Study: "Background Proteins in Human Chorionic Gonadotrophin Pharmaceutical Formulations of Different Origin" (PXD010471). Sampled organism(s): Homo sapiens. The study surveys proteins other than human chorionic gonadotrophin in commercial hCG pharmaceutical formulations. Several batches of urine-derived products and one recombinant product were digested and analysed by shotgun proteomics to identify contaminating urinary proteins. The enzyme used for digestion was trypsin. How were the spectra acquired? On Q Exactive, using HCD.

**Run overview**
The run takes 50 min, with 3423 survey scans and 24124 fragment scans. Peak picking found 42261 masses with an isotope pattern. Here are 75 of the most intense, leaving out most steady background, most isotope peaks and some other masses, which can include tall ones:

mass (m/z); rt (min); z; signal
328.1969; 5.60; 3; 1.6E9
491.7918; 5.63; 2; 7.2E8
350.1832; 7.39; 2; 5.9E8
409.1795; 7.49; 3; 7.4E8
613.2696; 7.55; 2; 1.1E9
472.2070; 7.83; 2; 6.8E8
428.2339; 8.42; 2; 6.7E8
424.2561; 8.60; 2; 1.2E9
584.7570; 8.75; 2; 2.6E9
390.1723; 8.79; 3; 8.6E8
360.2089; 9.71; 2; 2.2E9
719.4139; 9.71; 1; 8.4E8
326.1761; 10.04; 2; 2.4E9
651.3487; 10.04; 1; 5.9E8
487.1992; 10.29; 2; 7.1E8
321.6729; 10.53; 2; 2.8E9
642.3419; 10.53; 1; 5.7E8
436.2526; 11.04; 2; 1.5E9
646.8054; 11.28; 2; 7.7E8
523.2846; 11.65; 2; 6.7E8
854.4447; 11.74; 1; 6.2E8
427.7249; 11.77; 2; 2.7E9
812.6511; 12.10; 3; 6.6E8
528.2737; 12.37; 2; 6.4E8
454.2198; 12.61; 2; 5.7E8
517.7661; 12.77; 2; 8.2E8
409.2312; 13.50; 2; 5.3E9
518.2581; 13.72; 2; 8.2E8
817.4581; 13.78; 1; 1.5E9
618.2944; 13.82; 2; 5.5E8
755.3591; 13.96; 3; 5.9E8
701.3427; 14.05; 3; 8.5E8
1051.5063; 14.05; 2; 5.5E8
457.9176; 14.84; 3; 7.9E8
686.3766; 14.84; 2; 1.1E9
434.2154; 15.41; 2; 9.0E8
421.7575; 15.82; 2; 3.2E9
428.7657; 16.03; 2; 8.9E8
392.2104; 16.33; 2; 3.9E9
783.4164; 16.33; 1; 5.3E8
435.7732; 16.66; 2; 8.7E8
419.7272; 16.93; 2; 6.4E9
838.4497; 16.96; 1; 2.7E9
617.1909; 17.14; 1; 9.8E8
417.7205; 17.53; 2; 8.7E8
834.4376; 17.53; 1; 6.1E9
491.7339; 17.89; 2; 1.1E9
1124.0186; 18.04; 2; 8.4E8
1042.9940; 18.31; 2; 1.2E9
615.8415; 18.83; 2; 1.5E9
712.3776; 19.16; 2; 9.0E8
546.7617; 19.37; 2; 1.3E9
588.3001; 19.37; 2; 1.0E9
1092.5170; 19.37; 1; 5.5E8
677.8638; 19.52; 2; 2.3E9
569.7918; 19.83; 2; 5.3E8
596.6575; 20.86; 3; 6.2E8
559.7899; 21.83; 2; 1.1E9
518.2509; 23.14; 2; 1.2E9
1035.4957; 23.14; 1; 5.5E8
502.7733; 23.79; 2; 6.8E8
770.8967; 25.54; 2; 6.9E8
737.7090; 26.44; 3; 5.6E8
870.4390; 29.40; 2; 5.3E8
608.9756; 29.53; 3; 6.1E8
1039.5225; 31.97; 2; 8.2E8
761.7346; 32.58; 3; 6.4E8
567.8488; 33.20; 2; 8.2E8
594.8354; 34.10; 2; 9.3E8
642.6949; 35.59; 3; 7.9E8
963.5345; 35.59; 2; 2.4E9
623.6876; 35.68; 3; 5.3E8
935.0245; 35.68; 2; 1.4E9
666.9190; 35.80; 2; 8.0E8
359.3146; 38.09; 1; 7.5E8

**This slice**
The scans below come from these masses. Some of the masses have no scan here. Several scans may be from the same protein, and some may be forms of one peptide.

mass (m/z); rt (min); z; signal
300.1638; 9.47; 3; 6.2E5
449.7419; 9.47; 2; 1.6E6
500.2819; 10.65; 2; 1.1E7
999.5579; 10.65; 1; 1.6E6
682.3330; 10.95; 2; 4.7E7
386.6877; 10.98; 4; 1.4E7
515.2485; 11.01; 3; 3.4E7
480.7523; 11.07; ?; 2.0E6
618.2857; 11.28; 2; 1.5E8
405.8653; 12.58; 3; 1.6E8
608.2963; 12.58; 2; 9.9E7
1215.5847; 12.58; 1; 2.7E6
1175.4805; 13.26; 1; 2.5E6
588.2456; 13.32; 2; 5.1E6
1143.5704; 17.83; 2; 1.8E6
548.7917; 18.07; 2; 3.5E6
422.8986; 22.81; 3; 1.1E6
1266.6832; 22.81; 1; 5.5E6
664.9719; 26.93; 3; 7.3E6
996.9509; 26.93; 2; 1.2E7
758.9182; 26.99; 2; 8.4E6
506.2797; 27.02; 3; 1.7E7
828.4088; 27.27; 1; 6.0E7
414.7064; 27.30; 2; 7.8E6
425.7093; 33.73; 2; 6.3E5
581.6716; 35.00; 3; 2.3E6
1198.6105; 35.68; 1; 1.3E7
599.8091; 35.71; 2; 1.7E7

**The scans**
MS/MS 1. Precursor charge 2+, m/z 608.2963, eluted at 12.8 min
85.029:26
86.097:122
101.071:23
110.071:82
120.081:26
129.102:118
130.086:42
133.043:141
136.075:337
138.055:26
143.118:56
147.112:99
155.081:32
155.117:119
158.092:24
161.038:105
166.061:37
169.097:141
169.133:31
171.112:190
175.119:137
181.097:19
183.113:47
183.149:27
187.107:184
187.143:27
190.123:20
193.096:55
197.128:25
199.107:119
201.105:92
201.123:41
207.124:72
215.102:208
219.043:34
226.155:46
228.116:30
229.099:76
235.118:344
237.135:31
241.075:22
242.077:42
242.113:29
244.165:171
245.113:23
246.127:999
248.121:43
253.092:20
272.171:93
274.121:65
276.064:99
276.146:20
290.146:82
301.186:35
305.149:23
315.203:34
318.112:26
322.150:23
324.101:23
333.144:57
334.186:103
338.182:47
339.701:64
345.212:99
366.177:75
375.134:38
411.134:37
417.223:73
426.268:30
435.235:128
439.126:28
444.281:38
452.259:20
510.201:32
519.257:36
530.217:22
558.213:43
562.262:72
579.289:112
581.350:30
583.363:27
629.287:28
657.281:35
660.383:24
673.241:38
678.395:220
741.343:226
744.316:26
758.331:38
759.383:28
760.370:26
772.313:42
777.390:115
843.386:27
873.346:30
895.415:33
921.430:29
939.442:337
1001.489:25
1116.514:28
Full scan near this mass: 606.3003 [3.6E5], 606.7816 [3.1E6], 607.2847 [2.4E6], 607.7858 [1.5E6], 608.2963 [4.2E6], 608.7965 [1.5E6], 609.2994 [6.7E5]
Potential peptides:
  VDCGYPHVTPK | firm, 99%
Fragment matches:
- imm(H), 110.071
- y1-H2O, 129.102
- y1-NH3, 130.086
- imm(Y), 136.075
- y1, 147.112
- a2, 187.107
- b2, 215.102
- y2-H2O, 226.155
- y2, 244.165
- internal DCG, 276.064
- b3, 318.112
- internal CGY, 324.101
- internal PHV, 334.186
- internal HVT, 338.182
- y6 2+, 339.701
- y3, 345.212
- b4, 375.134
- y4-H2O, 426.268
- internal PHVT, 435.235
- internal DCGY, 439.126
- y4, 444.281
- y5, 581.350
- y6-H2O, 660.383
- y6, 678.395
- a7, 744.316
- b7, 772.313
- y9, 1001.489
- y10, 1116.514

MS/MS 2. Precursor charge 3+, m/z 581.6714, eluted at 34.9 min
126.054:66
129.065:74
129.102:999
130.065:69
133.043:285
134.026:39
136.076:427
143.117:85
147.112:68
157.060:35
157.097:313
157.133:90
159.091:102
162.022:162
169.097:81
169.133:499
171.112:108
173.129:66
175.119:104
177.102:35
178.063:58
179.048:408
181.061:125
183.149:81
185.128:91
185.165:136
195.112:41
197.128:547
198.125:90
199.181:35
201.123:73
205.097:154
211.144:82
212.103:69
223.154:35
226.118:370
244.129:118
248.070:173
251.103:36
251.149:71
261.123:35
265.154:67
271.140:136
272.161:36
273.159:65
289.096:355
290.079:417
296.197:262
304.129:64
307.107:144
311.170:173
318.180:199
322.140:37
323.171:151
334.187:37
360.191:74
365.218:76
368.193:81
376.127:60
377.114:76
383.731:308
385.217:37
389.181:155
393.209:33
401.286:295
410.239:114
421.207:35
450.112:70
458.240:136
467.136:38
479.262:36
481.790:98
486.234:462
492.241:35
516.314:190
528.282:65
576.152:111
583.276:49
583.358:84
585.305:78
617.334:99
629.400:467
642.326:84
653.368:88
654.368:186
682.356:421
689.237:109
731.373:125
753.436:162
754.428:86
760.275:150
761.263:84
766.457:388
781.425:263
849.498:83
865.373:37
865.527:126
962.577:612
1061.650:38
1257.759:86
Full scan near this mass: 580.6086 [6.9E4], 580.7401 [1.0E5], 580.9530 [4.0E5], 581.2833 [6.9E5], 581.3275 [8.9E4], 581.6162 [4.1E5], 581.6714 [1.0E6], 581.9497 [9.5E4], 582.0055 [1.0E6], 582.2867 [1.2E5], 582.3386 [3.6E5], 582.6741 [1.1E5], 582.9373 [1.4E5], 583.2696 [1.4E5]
Potential peptides:
  PPQYPVVPVHLDRII | firm, 99%
Fragment matches:
- imm(Y), 136.076
- b2-H2O, 177.102
- b2, 195.112
- internal PVV, 296.197
- b3, 323.171
- internal PVH, 334.187
- internal YPV, 360.191
- y6 2+, 383.731
- internal LDR, 385.217
- internal PQY, 389.181
- y3, 401.286
- a4, 458.240
- y8 2+, 481.790
- b4, 486.234
- y4, 516.314
- internal PQYPV, 585.305
- y5, 629.400
- b6, 682.356
- y6, 766.457
- b7, 781.425
- y7, 865.527
- y8, 962.577
- y9, 1061.650
- y11, 1257.759

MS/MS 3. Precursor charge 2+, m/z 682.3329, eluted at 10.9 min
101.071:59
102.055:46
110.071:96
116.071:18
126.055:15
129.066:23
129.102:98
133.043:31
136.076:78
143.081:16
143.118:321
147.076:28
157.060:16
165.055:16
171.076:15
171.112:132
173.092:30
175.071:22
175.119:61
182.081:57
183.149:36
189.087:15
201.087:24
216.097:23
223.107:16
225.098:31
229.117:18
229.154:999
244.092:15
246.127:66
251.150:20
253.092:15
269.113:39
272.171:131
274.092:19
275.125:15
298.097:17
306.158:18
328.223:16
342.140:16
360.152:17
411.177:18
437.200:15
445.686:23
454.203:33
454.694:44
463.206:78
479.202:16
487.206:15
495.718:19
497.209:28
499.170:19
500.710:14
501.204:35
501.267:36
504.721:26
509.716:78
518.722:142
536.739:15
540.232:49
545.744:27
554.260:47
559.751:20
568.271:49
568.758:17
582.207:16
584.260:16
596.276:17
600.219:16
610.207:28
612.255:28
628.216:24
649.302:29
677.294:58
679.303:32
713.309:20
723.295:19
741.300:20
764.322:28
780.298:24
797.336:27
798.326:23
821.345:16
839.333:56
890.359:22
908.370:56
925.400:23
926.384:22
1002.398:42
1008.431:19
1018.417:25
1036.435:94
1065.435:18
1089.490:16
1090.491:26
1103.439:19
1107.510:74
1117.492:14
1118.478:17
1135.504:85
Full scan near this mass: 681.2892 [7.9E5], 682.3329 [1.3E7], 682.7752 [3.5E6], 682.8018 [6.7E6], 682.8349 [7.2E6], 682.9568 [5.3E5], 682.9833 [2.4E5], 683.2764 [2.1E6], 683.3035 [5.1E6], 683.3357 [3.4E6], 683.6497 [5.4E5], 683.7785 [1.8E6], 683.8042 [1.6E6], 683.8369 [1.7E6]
Potential peptides:
  KNC[Carbamidomethyl]HHSGSQVPL | firm, 99%
Fragment matches:
- imm(Q), 101.071
- imm(H), 110.071
- imm(C(cam)), 133.043
- internal SQ, 216.097
- internal HS, 225.098
- y2, 229.154
- internal HH, 275.125
- internal C[Carbamidomethyl]H, 298.097
- y3, 328.223
- internal SGSQ, 360.152
- b7 2+, 411.177
- b8-H2O 2+, 445.686
- b8 2+, 454.694
- b9-H2O 2+, 509.716
- b9 2+, 518.722
- b4, 540.232
- a5, 649.302
- b5, 677.294
- b6, 764.322
- b7, 821.345
- b8-H2O, 890.359
- b8, 908.370
- b9-H2O, 1018.417
- b9, 1036.435
- a10, 1107.510
- b10-H2O, 1117.492
- b10-NH3, 1118.478
- b10, 1135.504

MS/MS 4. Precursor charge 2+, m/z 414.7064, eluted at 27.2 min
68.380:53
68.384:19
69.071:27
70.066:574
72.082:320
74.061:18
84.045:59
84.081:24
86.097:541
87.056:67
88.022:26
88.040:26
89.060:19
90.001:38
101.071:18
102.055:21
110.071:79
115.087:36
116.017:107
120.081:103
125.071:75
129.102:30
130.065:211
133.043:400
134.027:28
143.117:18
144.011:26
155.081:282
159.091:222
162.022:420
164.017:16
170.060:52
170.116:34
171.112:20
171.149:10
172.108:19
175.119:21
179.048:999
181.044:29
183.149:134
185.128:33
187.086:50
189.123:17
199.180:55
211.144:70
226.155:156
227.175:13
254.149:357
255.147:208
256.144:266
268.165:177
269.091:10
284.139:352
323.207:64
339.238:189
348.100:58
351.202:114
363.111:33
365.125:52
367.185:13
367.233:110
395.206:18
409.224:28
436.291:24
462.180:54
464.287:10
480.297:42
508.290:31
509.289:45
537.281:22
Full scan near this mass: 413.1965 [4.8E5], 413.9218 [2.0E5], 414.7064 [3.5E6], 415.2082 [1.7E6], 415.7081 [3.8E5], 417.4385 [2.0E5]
Potential peptides:
  IPGVPWC[Carbamidomethyl] | good, 95%
Fragment matches:
- imm(P), 70.066
- imm(V), 72.082
- imm(L/I), 86.097
- imm(C(cam)), 133.043
- internal PG, 155.081
- imm(W), 159.091
- y1, 179.048
- a2, 183.149
- b2, 211.144
- internal PGV, 254.149
- internal PW-CO, 256.144
- b3, 268.165
- internal PW, 284.139
- a4, 339.238
- internal PGVP, 351.202
- y2, 365.125
- b4, 367.233
- a5, 436.291
- y3, 462.180
- b5, 464.287
- internal PGVPW, 537.281

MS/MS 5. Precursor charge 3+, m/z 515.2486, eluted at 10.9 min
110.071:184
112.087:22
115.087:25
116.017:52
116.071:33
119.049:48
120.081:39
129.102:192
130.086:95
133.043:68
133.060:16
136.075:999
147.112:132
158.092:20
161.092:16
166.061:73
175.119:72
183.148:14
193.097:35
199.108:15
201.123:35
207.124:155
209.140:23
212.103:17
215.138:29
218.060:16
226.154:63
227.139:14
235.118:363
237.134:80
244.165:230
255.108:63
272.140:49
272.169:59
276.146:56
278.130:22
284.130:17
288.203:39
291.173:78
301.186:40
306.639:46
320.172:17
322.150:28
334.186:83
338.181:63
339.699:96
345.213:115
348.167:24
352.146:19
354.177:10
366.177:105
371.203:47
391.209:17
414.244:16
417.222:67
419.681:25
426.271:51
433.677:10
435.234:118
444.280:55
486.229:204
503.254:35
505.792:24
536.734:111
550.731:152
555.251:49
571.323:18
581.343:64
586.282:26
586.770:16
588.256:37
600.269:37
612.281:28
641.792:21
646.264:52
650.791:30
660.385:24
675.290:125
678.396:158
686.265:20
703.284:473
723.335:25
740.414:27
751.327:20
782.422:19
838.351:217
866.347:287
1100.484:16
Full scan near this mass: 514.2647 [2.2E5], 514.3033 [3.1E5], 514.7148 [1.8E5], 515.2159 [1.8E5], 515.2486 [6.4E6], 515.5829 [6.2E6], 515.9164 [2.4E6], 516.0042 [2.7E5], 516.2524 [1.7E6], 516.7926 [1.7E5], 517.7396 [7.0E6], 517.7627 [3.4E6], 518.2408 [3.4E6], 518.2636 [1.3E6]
Compared with scan 1, the neutral mass is about 328.15 Da heavier. Shared peaks include scan 1's y1, y2, y3, y4, y5, y6 and y6 2+. Moved by the same mass: scan 1's b3 to 646.264 (b5 here), b4 to 703.284 (b6 here).
Potential peptides:
  DRVDC[Carbamidomethyl]GYPHVTPK | firm, 99%
Fragment matches:
- imm(H), 110.071
- imm(R-NH3), 112.087
- y1-H2O, 129.102
- y1-NH3, 130.086
- imm(C(cam)), 133.043
- imm(Y), 136.075
- y1, 147.112
- internal TP, 199.108
- internal VT, 201.123
- internal PH-CO, 207.124
- internal HV-CO, 209.140
- internal C[Carbamidomethyl]G, 218.060
- y2-H2O, 226.154
- y2-NH3, 227.139
- internal PH, 235.118
- internal HV, 237.134
- y2, 244.165
- b2-NH3, 255.108
- b2, 272.140
- y5 2+, 291.173
- internal HVT-H2O, 320.172
- internal PHV, 334.186
- internal HVT, 338.181
- y6 2+, 339.699
- y3, 345.213
- b6 2+, 352.146
- b3-NH3, 354.177
- b3, 371.203
- y4-H2O, 426.271
- b7 2+, 433.677
- internal PHVT, 435.234
- y4, 444.280
- b4, 486.229
- b9 2+, 550.731
- y5, 581.343
- b10 2+, 600.269
- b11-H2O 2+, 641.792
- b5, 646.264
- b11 2+, 650.791
- y6-H2O, 660.385
- a6, 675.290
- y6, 678.396
- b6-NH3, 686.265
- b6, 703.284
- a7, 838.351
- b7, 866.347

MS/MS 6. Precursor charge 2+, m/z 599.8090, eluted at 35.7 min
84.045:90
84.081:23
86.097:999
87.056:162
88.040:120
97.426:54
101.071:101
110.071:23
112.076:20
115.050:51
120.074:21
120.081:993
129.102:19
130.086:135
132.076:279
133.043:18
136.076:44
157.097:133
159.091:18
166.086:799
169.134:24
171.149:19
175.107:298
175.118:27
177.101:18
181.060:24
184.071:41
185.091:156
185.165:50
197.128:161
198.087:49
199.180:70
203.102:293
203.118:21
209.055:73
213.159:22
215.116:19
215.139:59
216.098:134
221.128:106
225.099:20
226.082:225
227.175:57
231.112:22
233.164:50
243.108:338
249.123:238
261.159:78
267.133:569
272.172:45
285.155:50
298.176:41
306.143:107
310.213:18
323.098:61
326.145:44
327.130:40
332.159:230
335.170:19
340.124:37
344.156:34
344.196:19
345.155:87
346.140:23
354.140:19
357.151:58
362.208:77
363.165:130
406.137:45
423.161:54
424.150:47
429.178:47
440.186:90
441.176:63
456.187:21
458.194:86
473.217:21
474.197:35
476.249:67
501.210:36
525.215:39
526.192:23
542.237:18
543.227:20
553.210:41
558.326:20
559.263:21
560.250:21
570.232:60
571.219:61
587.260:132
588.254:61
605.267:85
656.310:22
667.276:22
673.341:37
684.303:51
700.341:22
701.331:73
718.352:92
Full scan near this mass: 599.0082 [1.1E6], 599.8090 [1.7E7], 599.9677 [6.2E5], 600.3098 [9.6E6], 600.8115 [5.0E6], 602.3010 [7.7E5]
Potential peptides:
  NQNTFLLTTF | firm, 99%
Fragment matches:
- imm(Q-NH3), 84.045
- imm(L/I), 86.097
- a1, 87.056
- imm(Q), 101.071
- imm(F), 120.081
- y1, 166.086
- internal TT-CO, 175.107
- internal TT-H2O, 185.091
- internal LT-H2O, 197.128
- internal NT-H2O, 198.087
- internal LL-CO, 199.180
- internal TT, 203.102
- a2, 215.116
- internal LT, 215.139
- internal NT, 216.098
- b2-H2O, 225.099
- b2-NH3, 226.082
- internal LL, 227.175
- internal FL-CO, 233.164
- b2, 243.108
- y2-H2O, 249.123
- internal FL, 261.159
- y2, 267.133
- internal QNT-H2O, 326.145
- b3-NH3, 340.124
- internal QNT, 344.156
- internal TFL-H2O, 344.196
- internal NTF-H2O, 345.155
- b3, 357.151
- internal TFL, 362.208
- internal NTF, 363.165
- b4-H2O, 440.186
- b4-NH3, 441.176
- b4, 458.194
- internal NTFL, 476.249
- b5-H2O, 587.260
- b5, 605.267
- b6-H2O, 700.341
- b6, 718.352

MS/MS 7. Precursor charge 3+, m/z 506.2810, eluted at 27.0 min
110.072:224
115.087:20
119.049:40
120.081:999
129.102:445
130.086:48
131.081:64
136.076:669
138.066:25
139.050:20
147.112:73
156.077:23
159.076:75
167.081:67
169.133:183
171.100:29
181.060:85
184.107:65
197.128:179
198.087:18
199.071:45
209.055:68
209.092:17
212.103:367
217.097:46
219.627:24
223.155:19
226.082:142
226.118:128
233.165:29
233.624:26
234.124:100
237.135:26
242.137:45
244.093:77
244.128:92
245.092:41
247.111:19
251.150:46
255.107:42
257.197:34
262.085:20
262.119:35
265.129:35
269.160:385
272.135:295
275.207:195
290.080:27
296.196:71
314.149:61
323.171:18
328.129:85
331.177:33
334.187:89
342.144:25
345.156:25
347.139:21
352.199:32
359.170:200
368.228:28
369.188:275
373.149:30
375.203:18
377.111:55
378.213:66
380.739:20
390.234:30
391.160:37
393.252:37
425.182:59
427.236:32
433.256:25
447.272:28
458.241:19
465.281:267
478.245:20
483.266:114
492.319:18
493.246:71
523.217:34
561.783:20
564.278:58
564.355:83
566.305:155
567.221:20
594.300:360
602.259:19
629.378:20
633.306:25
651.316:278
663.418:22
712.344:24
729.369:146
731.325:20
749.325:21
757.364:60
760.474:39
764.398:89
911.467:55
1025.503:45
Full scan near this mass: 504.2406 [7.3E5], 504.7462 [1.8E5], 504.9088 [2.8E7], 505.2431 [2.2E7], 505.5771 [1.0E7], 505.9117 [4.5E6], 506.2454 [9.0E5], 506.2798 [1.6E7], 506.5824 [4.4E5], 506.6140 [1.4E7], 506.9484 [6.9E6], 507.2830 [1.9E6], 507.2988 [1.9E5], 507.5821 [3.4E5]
Potential peptides:
  RDPPQYPVVPVHL | firm, 99%
Fragment matches:
- imm(H), 110.072
- imm(Y), 136.076
- b4 2+, 233.624
- y2-H2O, 251.150
- b2-NH3, 255.107
- y2, 269.160
- b2, 272.135
- internal PVV, 296.196
- internal PPQ, 323.171
- internal PVH, 334.187
- y3, 368.228
- b3, 369.188
- y7 2+, 380.739
- internal PVVP, 393.252
- internal VPVH, 433.256
- y4-H2O, 447.272
- y4, 465.281
- internal PVVPV, 492.319
- y5, 564.355
- b10-H2O 2+, 566.305
- b5, 594.300
- internal PVVPVH, 629.378
- y6, 663.418
- a6, 729.369
- b6, 757.364
- y7, 760.474

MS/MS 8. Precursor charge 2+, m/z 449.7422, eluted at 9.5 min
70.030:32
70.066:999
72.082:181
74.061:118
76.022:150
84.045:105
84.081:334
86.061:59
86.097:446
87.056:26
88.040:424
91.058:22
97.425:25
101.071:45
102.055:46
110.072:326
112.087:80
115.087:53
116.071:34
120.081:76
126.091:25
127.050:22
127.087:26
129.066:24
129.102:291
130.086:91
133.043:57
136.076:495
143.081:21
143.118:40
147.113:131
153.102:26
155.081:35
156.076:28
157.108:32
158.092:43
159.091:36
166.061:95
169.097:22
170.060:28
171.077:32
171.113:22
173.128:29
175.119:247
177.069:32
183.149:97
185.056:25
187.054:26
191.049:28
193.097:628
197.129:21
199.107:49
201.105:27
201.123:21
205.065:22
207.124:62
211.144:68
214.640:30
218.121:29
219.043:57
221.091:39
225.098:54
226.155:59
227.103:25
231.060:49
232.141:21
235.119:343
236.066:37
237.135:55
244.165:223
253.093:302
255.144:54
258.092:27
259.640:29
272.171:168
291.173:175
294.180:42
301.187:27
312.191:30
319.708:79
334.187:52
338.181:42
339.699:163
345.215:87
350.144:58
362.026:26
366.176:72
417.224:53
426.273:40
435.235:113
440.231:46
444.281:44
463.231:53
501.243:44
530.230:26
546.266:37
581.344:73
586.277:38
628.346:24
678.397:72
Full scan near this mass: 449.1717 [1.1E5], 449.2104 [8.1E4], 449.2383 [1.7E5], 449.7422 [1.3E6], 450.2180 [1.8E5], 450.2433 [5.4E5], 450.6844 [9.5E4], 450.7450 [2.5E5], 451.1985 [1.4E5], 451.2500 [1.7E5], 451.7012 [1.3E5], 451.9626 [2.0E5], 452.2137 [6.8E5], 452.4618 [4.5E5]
Against scan 1, this peptide measures about 317.11 Da lighter. The peaks in common include scan 1's y1, y2, y3, y4, y5, y6 and y6 2+.
Potential peptides:
  GYPHVTPK | good, 85%
Fragment matches:
- imm(P), 70.066
- imm(V), 72.082
- imm(T), 74.061
- imm(K-NH3), 84.081
- imm(H), 110.072
- y1-H2O, 129.102
- y1-NH3, 130.086
- imm(Y), 136.076
- y1, 147.113
- a2, 193.097
- b2, 221.091
- y2-H2O, 226.155
- y2, 244.165
- y5 2+, 291.173
- internal PHV, 334.187
- internal HVT, 338.181
- y6 2+, 339.699
- y3, 345.215
- y4-H2O, 426.273
- internal PHVT, 435.235
- y4, 444.281
- y5, 581.344
- y6, 678.397

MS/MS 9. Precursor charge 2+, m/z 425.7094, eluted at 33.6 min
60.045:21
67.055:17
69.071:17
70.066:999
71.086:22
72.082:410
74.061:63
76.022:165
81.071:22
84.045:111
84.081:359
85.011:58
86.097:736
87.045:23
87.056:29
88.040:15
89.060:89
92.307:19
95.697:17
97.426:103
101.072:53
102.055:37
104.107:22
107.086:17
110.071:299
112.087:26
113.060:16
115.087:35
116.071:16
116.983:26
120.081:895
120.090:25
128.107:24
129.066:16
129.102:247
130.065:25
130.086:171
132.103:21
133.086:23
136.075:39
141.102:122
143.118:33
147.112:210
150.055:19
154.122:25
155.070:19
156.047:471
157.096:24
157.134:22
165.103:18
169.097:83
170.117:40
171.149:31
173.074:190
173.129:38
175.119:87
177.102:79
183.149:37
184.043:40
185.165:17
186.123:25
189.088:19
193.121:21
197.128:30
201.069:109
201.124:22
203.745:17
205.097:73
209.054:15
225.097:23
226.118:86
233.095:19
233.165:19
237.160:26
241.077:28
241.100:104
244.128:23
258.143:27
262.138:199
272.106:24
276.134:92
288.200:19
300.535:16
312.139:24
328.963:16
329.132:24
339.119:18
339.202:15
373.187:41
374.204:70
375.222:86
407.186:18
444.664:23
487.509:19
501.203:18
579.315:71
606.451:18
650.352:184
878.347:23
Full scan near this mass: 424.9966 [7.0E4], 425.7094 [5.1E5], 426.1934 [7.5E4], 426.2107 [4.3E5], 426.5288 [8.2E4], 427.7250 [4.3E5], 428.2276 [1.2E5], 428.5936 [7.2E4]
Potential peptides:
  CPAGFIDK | firm, 99%
Fragment matches:
- imm(P), 70.066
- a1, 76.022
- imm(K-NH3), 84.081
- imm(L/I), 86.097
- imm(D), 88.040
- internal AG-CO, 101.072
- imm(F), 120.081
- internal AG, 129.066
- y1-H2O, 129.102
- y1-NH3, 130.086
- internal PA-CO, 141.102
- y1, 147.112
- internal PA, 169.097
- a2, 173.074
- internal GF-CO, 177.102
- b2, 201.069
- internal GF, 205.097
- internal PAG, 226.118
- y2-H2O, 244.128
- y2, 262.138
- b3, 272.106
- internal AGF, 276.134
- b4, 329.132
- internal PAGF, 373.187
- y7 2+, 374.204
- y3, 375.222
- y5, 579.315
- y6, 650.352

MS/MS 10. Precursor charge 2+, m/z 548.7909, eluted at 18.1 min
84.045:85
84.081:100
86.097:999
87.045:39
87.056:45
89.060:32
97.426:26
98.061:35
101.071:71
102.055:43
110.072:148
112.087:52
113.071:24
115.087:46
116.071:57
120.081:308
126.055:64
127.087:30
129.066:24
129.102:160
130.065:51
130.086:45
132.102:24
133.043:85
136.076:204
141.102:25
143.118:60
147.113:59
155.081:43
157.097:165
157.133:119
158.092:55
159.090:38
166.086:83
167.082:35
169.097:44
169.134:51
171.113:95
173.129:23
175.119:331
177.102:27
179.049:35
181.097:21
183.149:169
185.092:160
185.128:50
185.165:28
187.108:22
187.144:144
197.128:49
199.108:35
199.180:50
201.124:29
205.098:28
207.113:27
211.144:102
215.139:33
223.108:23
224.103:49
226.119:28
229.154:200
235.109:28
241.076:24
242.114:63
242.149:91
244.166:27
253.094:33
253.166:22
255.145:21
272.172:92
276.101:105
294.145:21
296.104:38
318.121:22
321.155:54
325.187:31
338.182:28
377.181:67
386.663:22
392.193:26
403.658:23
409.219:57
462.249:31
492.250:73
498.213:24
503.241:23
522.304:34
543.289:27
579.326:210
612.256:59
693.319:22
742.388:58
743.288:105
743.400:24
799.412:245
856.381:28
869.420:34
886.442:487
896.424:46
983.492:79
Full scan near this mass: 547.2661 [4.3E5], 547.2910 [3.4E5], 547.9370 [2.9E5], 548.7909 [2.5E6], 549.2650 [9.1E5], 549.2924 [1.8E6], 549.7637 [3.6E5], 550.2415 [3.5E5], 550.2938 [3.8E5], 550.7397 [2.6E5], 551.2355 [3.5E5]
Potential peptides:
  LPSGYGLAYR | firm, 99%
Fragment matches:
- imm(L/I), 86.097
- imm(R-NH3), 112.087
- imm(Y), 136.076
- internal GL-CO, 143.118
- internal PS-CO, 157.097
- internal LA-CO, 157.133
- y1-NH3, 158.092
- internal PS-H2O, 167.082
- internal GL, 171.113
- y1, 175.119
- a2, 183.149
- internal PS, 185.092
- internal LA, 185.128
- internal AY-CO, 207.113
- b2, 211.144
- internal PSG-H2O, 224.103
- internal AY, 235.109
- internal PSG, 242.114
- internal GLA, 242.149
- y2-NH3, 321.155
- y2, 338.182
- y3-NH3, 392.193
- y3, 409.219
- y9 2+, 492.250
- y4, 522.304
- y5, 579.326
- y6, 742.388
- y7, 799.412
- y8-NH3, 869.420
- y8, 886.442
- y9, 983.492

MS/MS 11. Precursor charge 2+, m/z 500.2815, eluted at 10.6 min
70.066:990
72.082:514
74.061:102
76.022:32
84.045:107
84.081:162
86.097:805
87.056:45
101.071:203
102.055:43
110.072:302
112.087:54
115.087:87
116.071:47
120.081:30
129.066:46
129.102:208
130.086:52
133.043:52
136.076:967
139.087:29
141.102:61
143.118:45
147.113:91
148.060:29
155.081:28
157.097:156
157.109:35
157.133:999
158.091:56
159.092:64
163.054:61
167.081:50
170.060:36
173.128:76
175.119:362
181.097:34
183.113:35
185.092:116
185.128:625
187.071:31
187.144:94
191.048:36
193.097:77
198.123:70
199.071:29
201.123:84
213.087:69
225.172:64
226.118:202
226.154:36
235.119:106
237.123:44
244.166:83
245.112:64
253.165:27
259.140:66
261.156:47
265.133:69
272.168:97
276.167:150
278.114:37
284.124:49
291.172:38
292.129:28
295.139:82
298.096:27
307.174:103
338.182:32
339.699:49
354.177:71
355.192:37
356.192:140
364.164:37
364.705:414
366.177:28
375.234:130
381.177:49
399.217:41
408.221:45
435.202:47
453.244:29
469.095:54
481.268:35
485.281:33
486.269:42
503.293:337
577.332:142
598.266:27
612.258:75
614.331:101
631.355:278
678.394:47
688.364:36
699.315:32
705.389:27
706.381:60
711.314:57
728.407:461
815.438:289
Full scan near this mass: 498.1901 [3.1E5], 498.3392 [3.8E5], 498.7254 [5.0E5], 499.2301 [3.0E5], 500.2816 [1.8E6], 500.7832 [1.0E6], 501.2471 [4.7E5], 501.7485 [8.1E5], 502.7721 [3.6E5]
Potential peptides:
  ALSPQQVTR | firm, 99%
Fragment matches:
- imm(P), 70.066
- imm(V), 72.082
- imm(T), 74.061
- imm(Q-NH3), 84.045
- imm(L/I), 86.097
- imm(Q), 101.071
- imm(R-NH3), 112.087
- internal SP-CO, 157.097
- y1-H2O, 157.109
- a2, 157.133
- y1-NH3, 158.091
- internal SP-H2O, 167.081
- internal LS-CO, 173.128
- y1, 175.119
- internal LS-H2O, 183.113
- internal SP, 185.092
- b2, 185.128
- internal PQ-CO, 198.123
- internal LS, 201.123
- internal PQ, 226.118
- a3, 244.166
- y2-NH3, 259.140
- y2, 276.167
- y5-H2O 2+, 307.174
- internal PQQ, 354.177
- y6-NH3 2+, 356.192
- y6 2+, 364.705
- y3, 375.234
- y7-H2O 2+, 399.217
- y7 2+, 408.221
- internal PQQV, 453.244
- y4-H2O, 485.281
- y4-NH3, 486.269
- y4, 503.293
- y5-NH3, 614.331
- y5, 631.355
- b7-H2O, 706.381
- y6, 728.407
- y7, 815.438

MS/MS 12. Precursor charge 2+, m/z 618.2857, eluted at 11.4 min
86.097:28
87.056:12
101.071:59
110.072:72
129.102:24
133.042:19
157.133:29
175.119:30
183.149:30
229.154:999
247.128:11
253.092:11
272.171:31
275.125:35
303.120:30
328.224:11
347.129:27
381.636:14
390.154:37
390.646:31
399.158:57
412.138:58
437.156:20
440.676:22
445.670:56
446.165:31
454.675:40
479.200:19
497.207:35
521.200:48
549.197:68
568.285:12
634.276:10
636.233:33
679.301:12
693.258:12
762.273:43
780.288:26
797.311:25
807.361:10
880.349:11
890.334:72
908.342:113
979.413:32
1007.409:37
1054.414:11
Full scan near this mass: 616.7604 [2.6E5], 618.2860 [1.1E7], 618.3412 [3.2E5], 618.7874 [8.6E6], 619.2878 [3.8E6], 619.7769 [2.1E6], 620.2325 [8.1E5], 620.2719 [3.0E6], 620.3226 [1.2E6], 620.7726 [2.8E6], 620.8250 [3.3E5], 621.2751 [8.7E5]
Compared with scan 3, this peptide measures about 128.09 Da lighter. The peaks in common include that scan's y2 and y3. Shifted by that mass, divided by the ion's charge: scan 3's b4 to 412.138 (b3 here), b5 to 549.197 (b4 here), b6 to 636.233 (b5 here), b7 to 693.258 (b6 here), b7 2+ to 347.129 (b6 2+ here).
Potential peptides:
  NC[Carbamidomethyl]HHSGSQVPL | firm, 99%
Fragment matches:
- imm(L/I), 86.097
- a1, 87.056
- imm(Q), 101.071
- imm(H), 110.072
- imm(C(cam)), 133.042
- y2, 229.154
- internal HH-CO, 247.128
- internal HH, 275.125
- y3, 328.224
- b6 2+, 347.129
- b7-H2O 2+, 381.636
- b7 2+, 390.646
- b3, 412.138
- b8-H2O 2+, 445.670
- b8-NH3 2+, 446.165
- b8 2+, 454.675
- a4, 521.200
- b4, 549.197
- b5, 636.233
- b6, 693.258
- b7-H2O, 762.273
- b7, 780.288
- a8, 880.349
- b8-H2O, 890.334
- b8, 908.342
- a9, 979.413
- b9, 1007.409

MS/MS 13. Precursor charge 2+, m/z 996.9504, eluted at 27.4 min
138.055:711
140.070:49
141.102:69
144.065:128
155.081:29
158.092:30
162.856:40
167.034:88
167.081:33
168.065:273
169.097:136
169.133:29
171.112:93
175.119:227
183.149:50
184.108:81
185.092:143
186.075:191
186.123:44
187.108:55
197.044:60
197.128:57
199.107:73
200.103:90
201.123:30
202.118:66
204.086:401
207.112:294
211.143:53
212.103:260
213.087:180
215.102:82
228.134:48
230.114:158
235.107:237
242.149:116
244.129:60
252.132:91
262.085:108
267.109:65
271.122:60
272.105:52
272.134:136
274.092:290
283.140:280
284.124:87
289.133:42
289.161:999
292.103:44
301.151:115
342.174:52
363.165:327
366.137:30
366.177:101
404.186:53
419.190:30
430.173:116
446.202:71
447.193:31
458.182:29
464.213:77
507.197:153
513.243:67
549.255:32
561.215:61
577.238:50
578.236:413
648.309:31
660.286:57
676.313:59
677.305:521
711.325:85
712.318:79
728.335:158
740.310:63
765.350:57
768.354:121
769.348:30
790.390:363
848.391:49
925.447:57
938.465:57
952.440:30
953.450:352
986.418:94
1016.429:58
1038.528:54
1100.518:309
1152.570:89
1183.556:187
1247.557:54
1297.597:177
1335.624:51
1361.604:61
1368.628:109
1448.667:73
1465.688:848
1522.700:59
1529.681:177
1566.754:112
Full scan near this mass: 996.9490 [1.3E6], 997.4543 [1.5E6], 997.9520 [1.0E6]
Potential peptides:
  YAQTPANM[Oxidation]FYIVACDNR | firm, 99%
Fragment matches:
- y1-NH3, 158.092
- y1, 175.119
- a2, 207.112
- b2, 235.107
- y2-NH3, 272.134
- internal PAN, 283.140
- y2, 289.161
- internal AQT, 301.151
- b3, 363.165
- y3, 404.186
- internal PANM[Oxidation], 430.173
- b4-H2O, 446.202
- b4-NH3, 447.193
- b4, 464.213
- y4, 507.197
- y5-NH3, 561.215
- y5, 578.236
- y6-NH3, 660.286
- y6, 677.305
- b7-H2O, 728.335
- internal PANM[Oxidation]FY, 740.310
- y13 2+, 765.350
- y7, 790.390
- y8, 953.450
- y9, 1100.518
- y10-CH4SO, 1183.556
- y10, 1247.557
- y11-CH4SO, 1297.597
- y11, 1361.604
- y12-CH4SO, 1368.628
- y13-CH4SO, 1465.688
- y13, 1529.681

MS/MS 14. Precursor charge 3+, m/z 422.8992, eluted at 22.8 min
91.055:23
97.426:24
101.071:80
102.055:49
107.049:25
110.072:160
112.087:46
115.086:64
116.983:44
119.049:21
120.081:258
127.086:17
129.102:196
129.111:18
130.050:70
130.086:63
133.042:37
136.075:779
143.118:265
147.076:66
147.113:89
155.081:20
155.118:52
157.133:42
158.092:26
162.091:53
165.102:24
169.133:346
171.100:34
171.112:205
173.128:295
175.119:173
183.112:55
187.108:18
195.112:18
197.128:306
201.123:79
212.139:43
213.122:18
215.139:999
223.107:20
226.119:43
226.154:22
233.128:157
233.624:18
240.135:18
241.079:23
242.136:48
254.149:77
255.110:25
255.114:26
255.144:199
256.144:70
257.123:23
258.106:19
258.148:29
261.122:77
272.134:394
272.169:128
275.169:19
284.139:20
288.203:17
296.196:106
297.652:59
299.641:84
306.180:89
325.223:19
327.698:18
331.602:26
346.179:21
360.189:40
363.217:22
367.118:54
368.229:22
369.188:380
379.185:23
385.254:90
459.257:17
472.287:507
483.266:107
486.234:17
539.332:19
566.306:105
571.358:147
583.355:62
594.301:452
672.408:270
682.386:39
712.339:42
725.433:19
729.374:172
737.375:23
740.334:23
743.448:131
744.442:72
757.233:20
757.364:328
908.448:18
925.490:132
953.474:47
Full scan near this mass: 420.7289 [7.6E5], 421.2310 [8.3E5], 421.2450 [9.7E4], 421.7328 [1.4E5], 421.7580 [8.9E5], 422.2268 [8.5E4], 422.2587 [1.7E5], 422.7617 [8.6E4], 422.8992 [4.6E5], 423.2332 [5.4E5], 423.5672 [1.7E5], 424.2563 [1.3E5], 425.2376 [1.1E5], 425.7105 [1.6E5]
Relative to scan 7, the neutral mass is about 250.15 Da lighter. Recurring here: scan 7's b2, b3, b4 2+, b5 and b6. Shifted by that mass: that scan's y4 to 215.139 (y2 here).
Potential peptides:
  RDPPQYPVVPV | firm, 99%
Fragment matches:
- imm(Q), 101.071
- imm(R-NH3), 112.087
- a1, 129.111
- imm(Y), 136.075
- y2-H2O, 197.128
- y2, 215.139
- b4 2+, 233.624
- b2-NH3, 255.110
- b2, 272.134
- y3-H2O, 296.196
- b5 2+, 297.652
- internal YPV, 360.189
- b3, 369.188
- b6 2+, 379.185
- internal YPVV, 459.257
- internal PPQY, 486.234
- b10-H2O 2+, 566.306
- b5, 594.301
- b6-NH3, 740.334
- b6, 757.364
- a8, 925.490
- b8, 953.474

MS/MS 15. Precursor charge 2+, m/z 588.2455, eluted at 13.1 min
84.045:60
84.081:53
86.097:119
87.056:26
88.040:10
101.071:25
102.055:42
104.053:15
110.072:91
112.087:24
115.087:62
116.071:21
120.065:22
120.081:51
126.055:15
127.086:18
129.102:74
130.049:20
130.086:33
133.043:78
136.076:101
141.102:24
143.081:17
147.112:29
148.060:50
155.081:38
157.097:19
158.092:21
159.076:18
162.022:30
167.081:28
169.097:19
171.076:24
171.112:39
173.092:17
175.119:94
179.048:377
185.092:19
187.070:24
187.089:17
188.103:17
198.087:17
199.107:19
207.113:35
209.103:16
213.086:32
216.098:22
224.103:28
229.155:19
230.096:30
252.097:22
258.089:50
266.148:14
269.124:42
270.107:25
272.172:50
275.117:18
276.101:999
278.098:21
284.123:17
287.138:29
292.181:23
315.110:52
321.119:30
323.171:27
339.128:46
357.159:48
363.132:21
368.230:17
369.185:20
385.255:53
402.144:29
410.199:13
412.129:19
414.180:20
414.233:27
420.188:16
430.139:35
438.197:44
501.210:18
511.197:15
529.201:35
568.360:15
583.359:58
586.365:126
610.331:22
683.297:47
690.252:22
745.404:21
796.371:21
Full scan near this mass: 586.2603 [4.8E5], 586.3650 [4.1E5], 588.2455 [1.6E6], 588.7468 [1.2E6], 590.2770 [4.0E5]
Potential peptides:
  DGPC[Carbamidomethyl]VINGSPC[Carbamidomethyl] | firm, 99%
Fragment matches:
- imm(L/I), 86.097
- imm(N), 87.056
- a1, 88.040
- imm(C(cam)), 133.043
- y1, 179.048
- b3-H2O, 252.097
- y2-H2O, 258.089
- b3, 270.107
- y2, 276.101
- internal GPC[Carbamidomethyl], 315.110
- internal PC[Carbamidomethyl]V, 357.159
- y3, 363.132
- y4-H2O, 402.144
- b4-H2O, 412.129
- internal GPC[Carbamidomethyl]V, 414.180
- b4, 430.139
- a5, 501.210
- b5-H2O, 511.197
- b5, 529.201

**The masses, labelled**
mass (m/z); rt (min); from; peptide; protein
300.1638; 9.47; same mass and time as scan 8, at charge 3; GYPHVTPK; TFF3
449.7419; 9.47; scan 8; GYPHVTPK; TFF3
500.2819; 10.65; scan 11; ALSPQQVTR; DLK1
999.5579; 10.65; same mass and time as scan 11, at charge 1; ALSPQQVTR; DLK1
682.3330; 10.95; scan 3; KNC[Carbamidomethyl]HHSGSQVPL; RNASE2
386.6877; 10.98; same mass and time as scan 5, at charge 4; DRVDC[Carbamidomethyl]GYPHVTPK; TFF3
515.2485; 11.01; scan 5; DRVDC[Carbamidomethyl]GYPHVTPK; TFF3
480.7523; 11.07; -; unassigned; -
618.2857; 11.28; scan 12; NC[Carbamidomethyl]HHSGSQVPL; RNASE2
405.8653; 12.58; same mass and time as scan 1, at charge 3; VDCGYPHVTPK; TFF3
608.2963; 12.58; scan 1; VDCGYPHVTPK; TFF3
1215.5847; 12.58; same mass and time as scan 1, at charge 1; VDCGYPHVTPK; TFF3
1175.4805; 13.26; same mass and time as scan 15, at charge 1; DGPC[Carbamidomethyl]VINGSPC[Carbamidomethyl]; DLK1
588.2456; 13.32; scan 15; DGPC[Carbamidomethyl]VINGSPC[Carbamidomethyl]; DLK1
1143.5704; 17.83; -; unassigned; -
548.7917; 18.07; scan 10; LPSGYGLAYR; DLK1
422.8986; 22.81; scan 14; RDPPQYPVVPV; RNASE2
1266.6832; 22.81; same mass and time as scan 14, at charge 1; RDPPQYPVVPV; RNASE2
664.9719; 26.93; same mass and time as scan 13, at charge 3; YAQTPANM[Oxidation]FYIVACDNR; RNASE2
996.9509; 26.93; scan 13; YAQTPANM[Oxidation]FYIVACDNR; RNASE2
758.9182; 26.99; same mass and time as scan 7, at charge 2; RDPPQYPVVPVHL; RNASE2
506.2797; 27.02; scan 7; RDPPQYPVVPVHL; RNASE2
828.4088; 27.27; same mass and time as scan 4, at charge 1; IPGVPWC[Carbamidomethyl]; TFF3
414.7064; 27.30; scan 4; IPGVPWC[Carbamidomethyl]; TFF3
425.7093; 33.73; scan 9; CPAGFIDK; DLK1
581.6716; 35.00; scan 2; PPQYPVVPVHLDRII; RNASE2
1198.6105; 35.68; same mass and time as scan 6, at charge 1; NQNTFLLTTF; RNASE2
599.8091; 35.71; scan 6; NQNTFLLTTF; RNASE2

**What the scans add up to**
- Scans 1, 4, 5 and 8: 4 peptides of Trefoil factor 3 (TFF3, Q07654). These scans cover residues 38-50 and 63-69 of its 80 residues.
- Scans 2, 3, 6, 7, 12, 13 and 14: 7 peptides of Non-secretory ribonuclease (RNASE2, P10153). These scans cover residues 66-75, 96-107, 125-141 and 145-161 of its 161 residues.
- Scans 9, 10, 11 and 15: 4 peptides of Protein delta homolog 1 (DLK1, P80370). These scans cover residues 128-138, 196-203 and 249-267 of its 383 residues.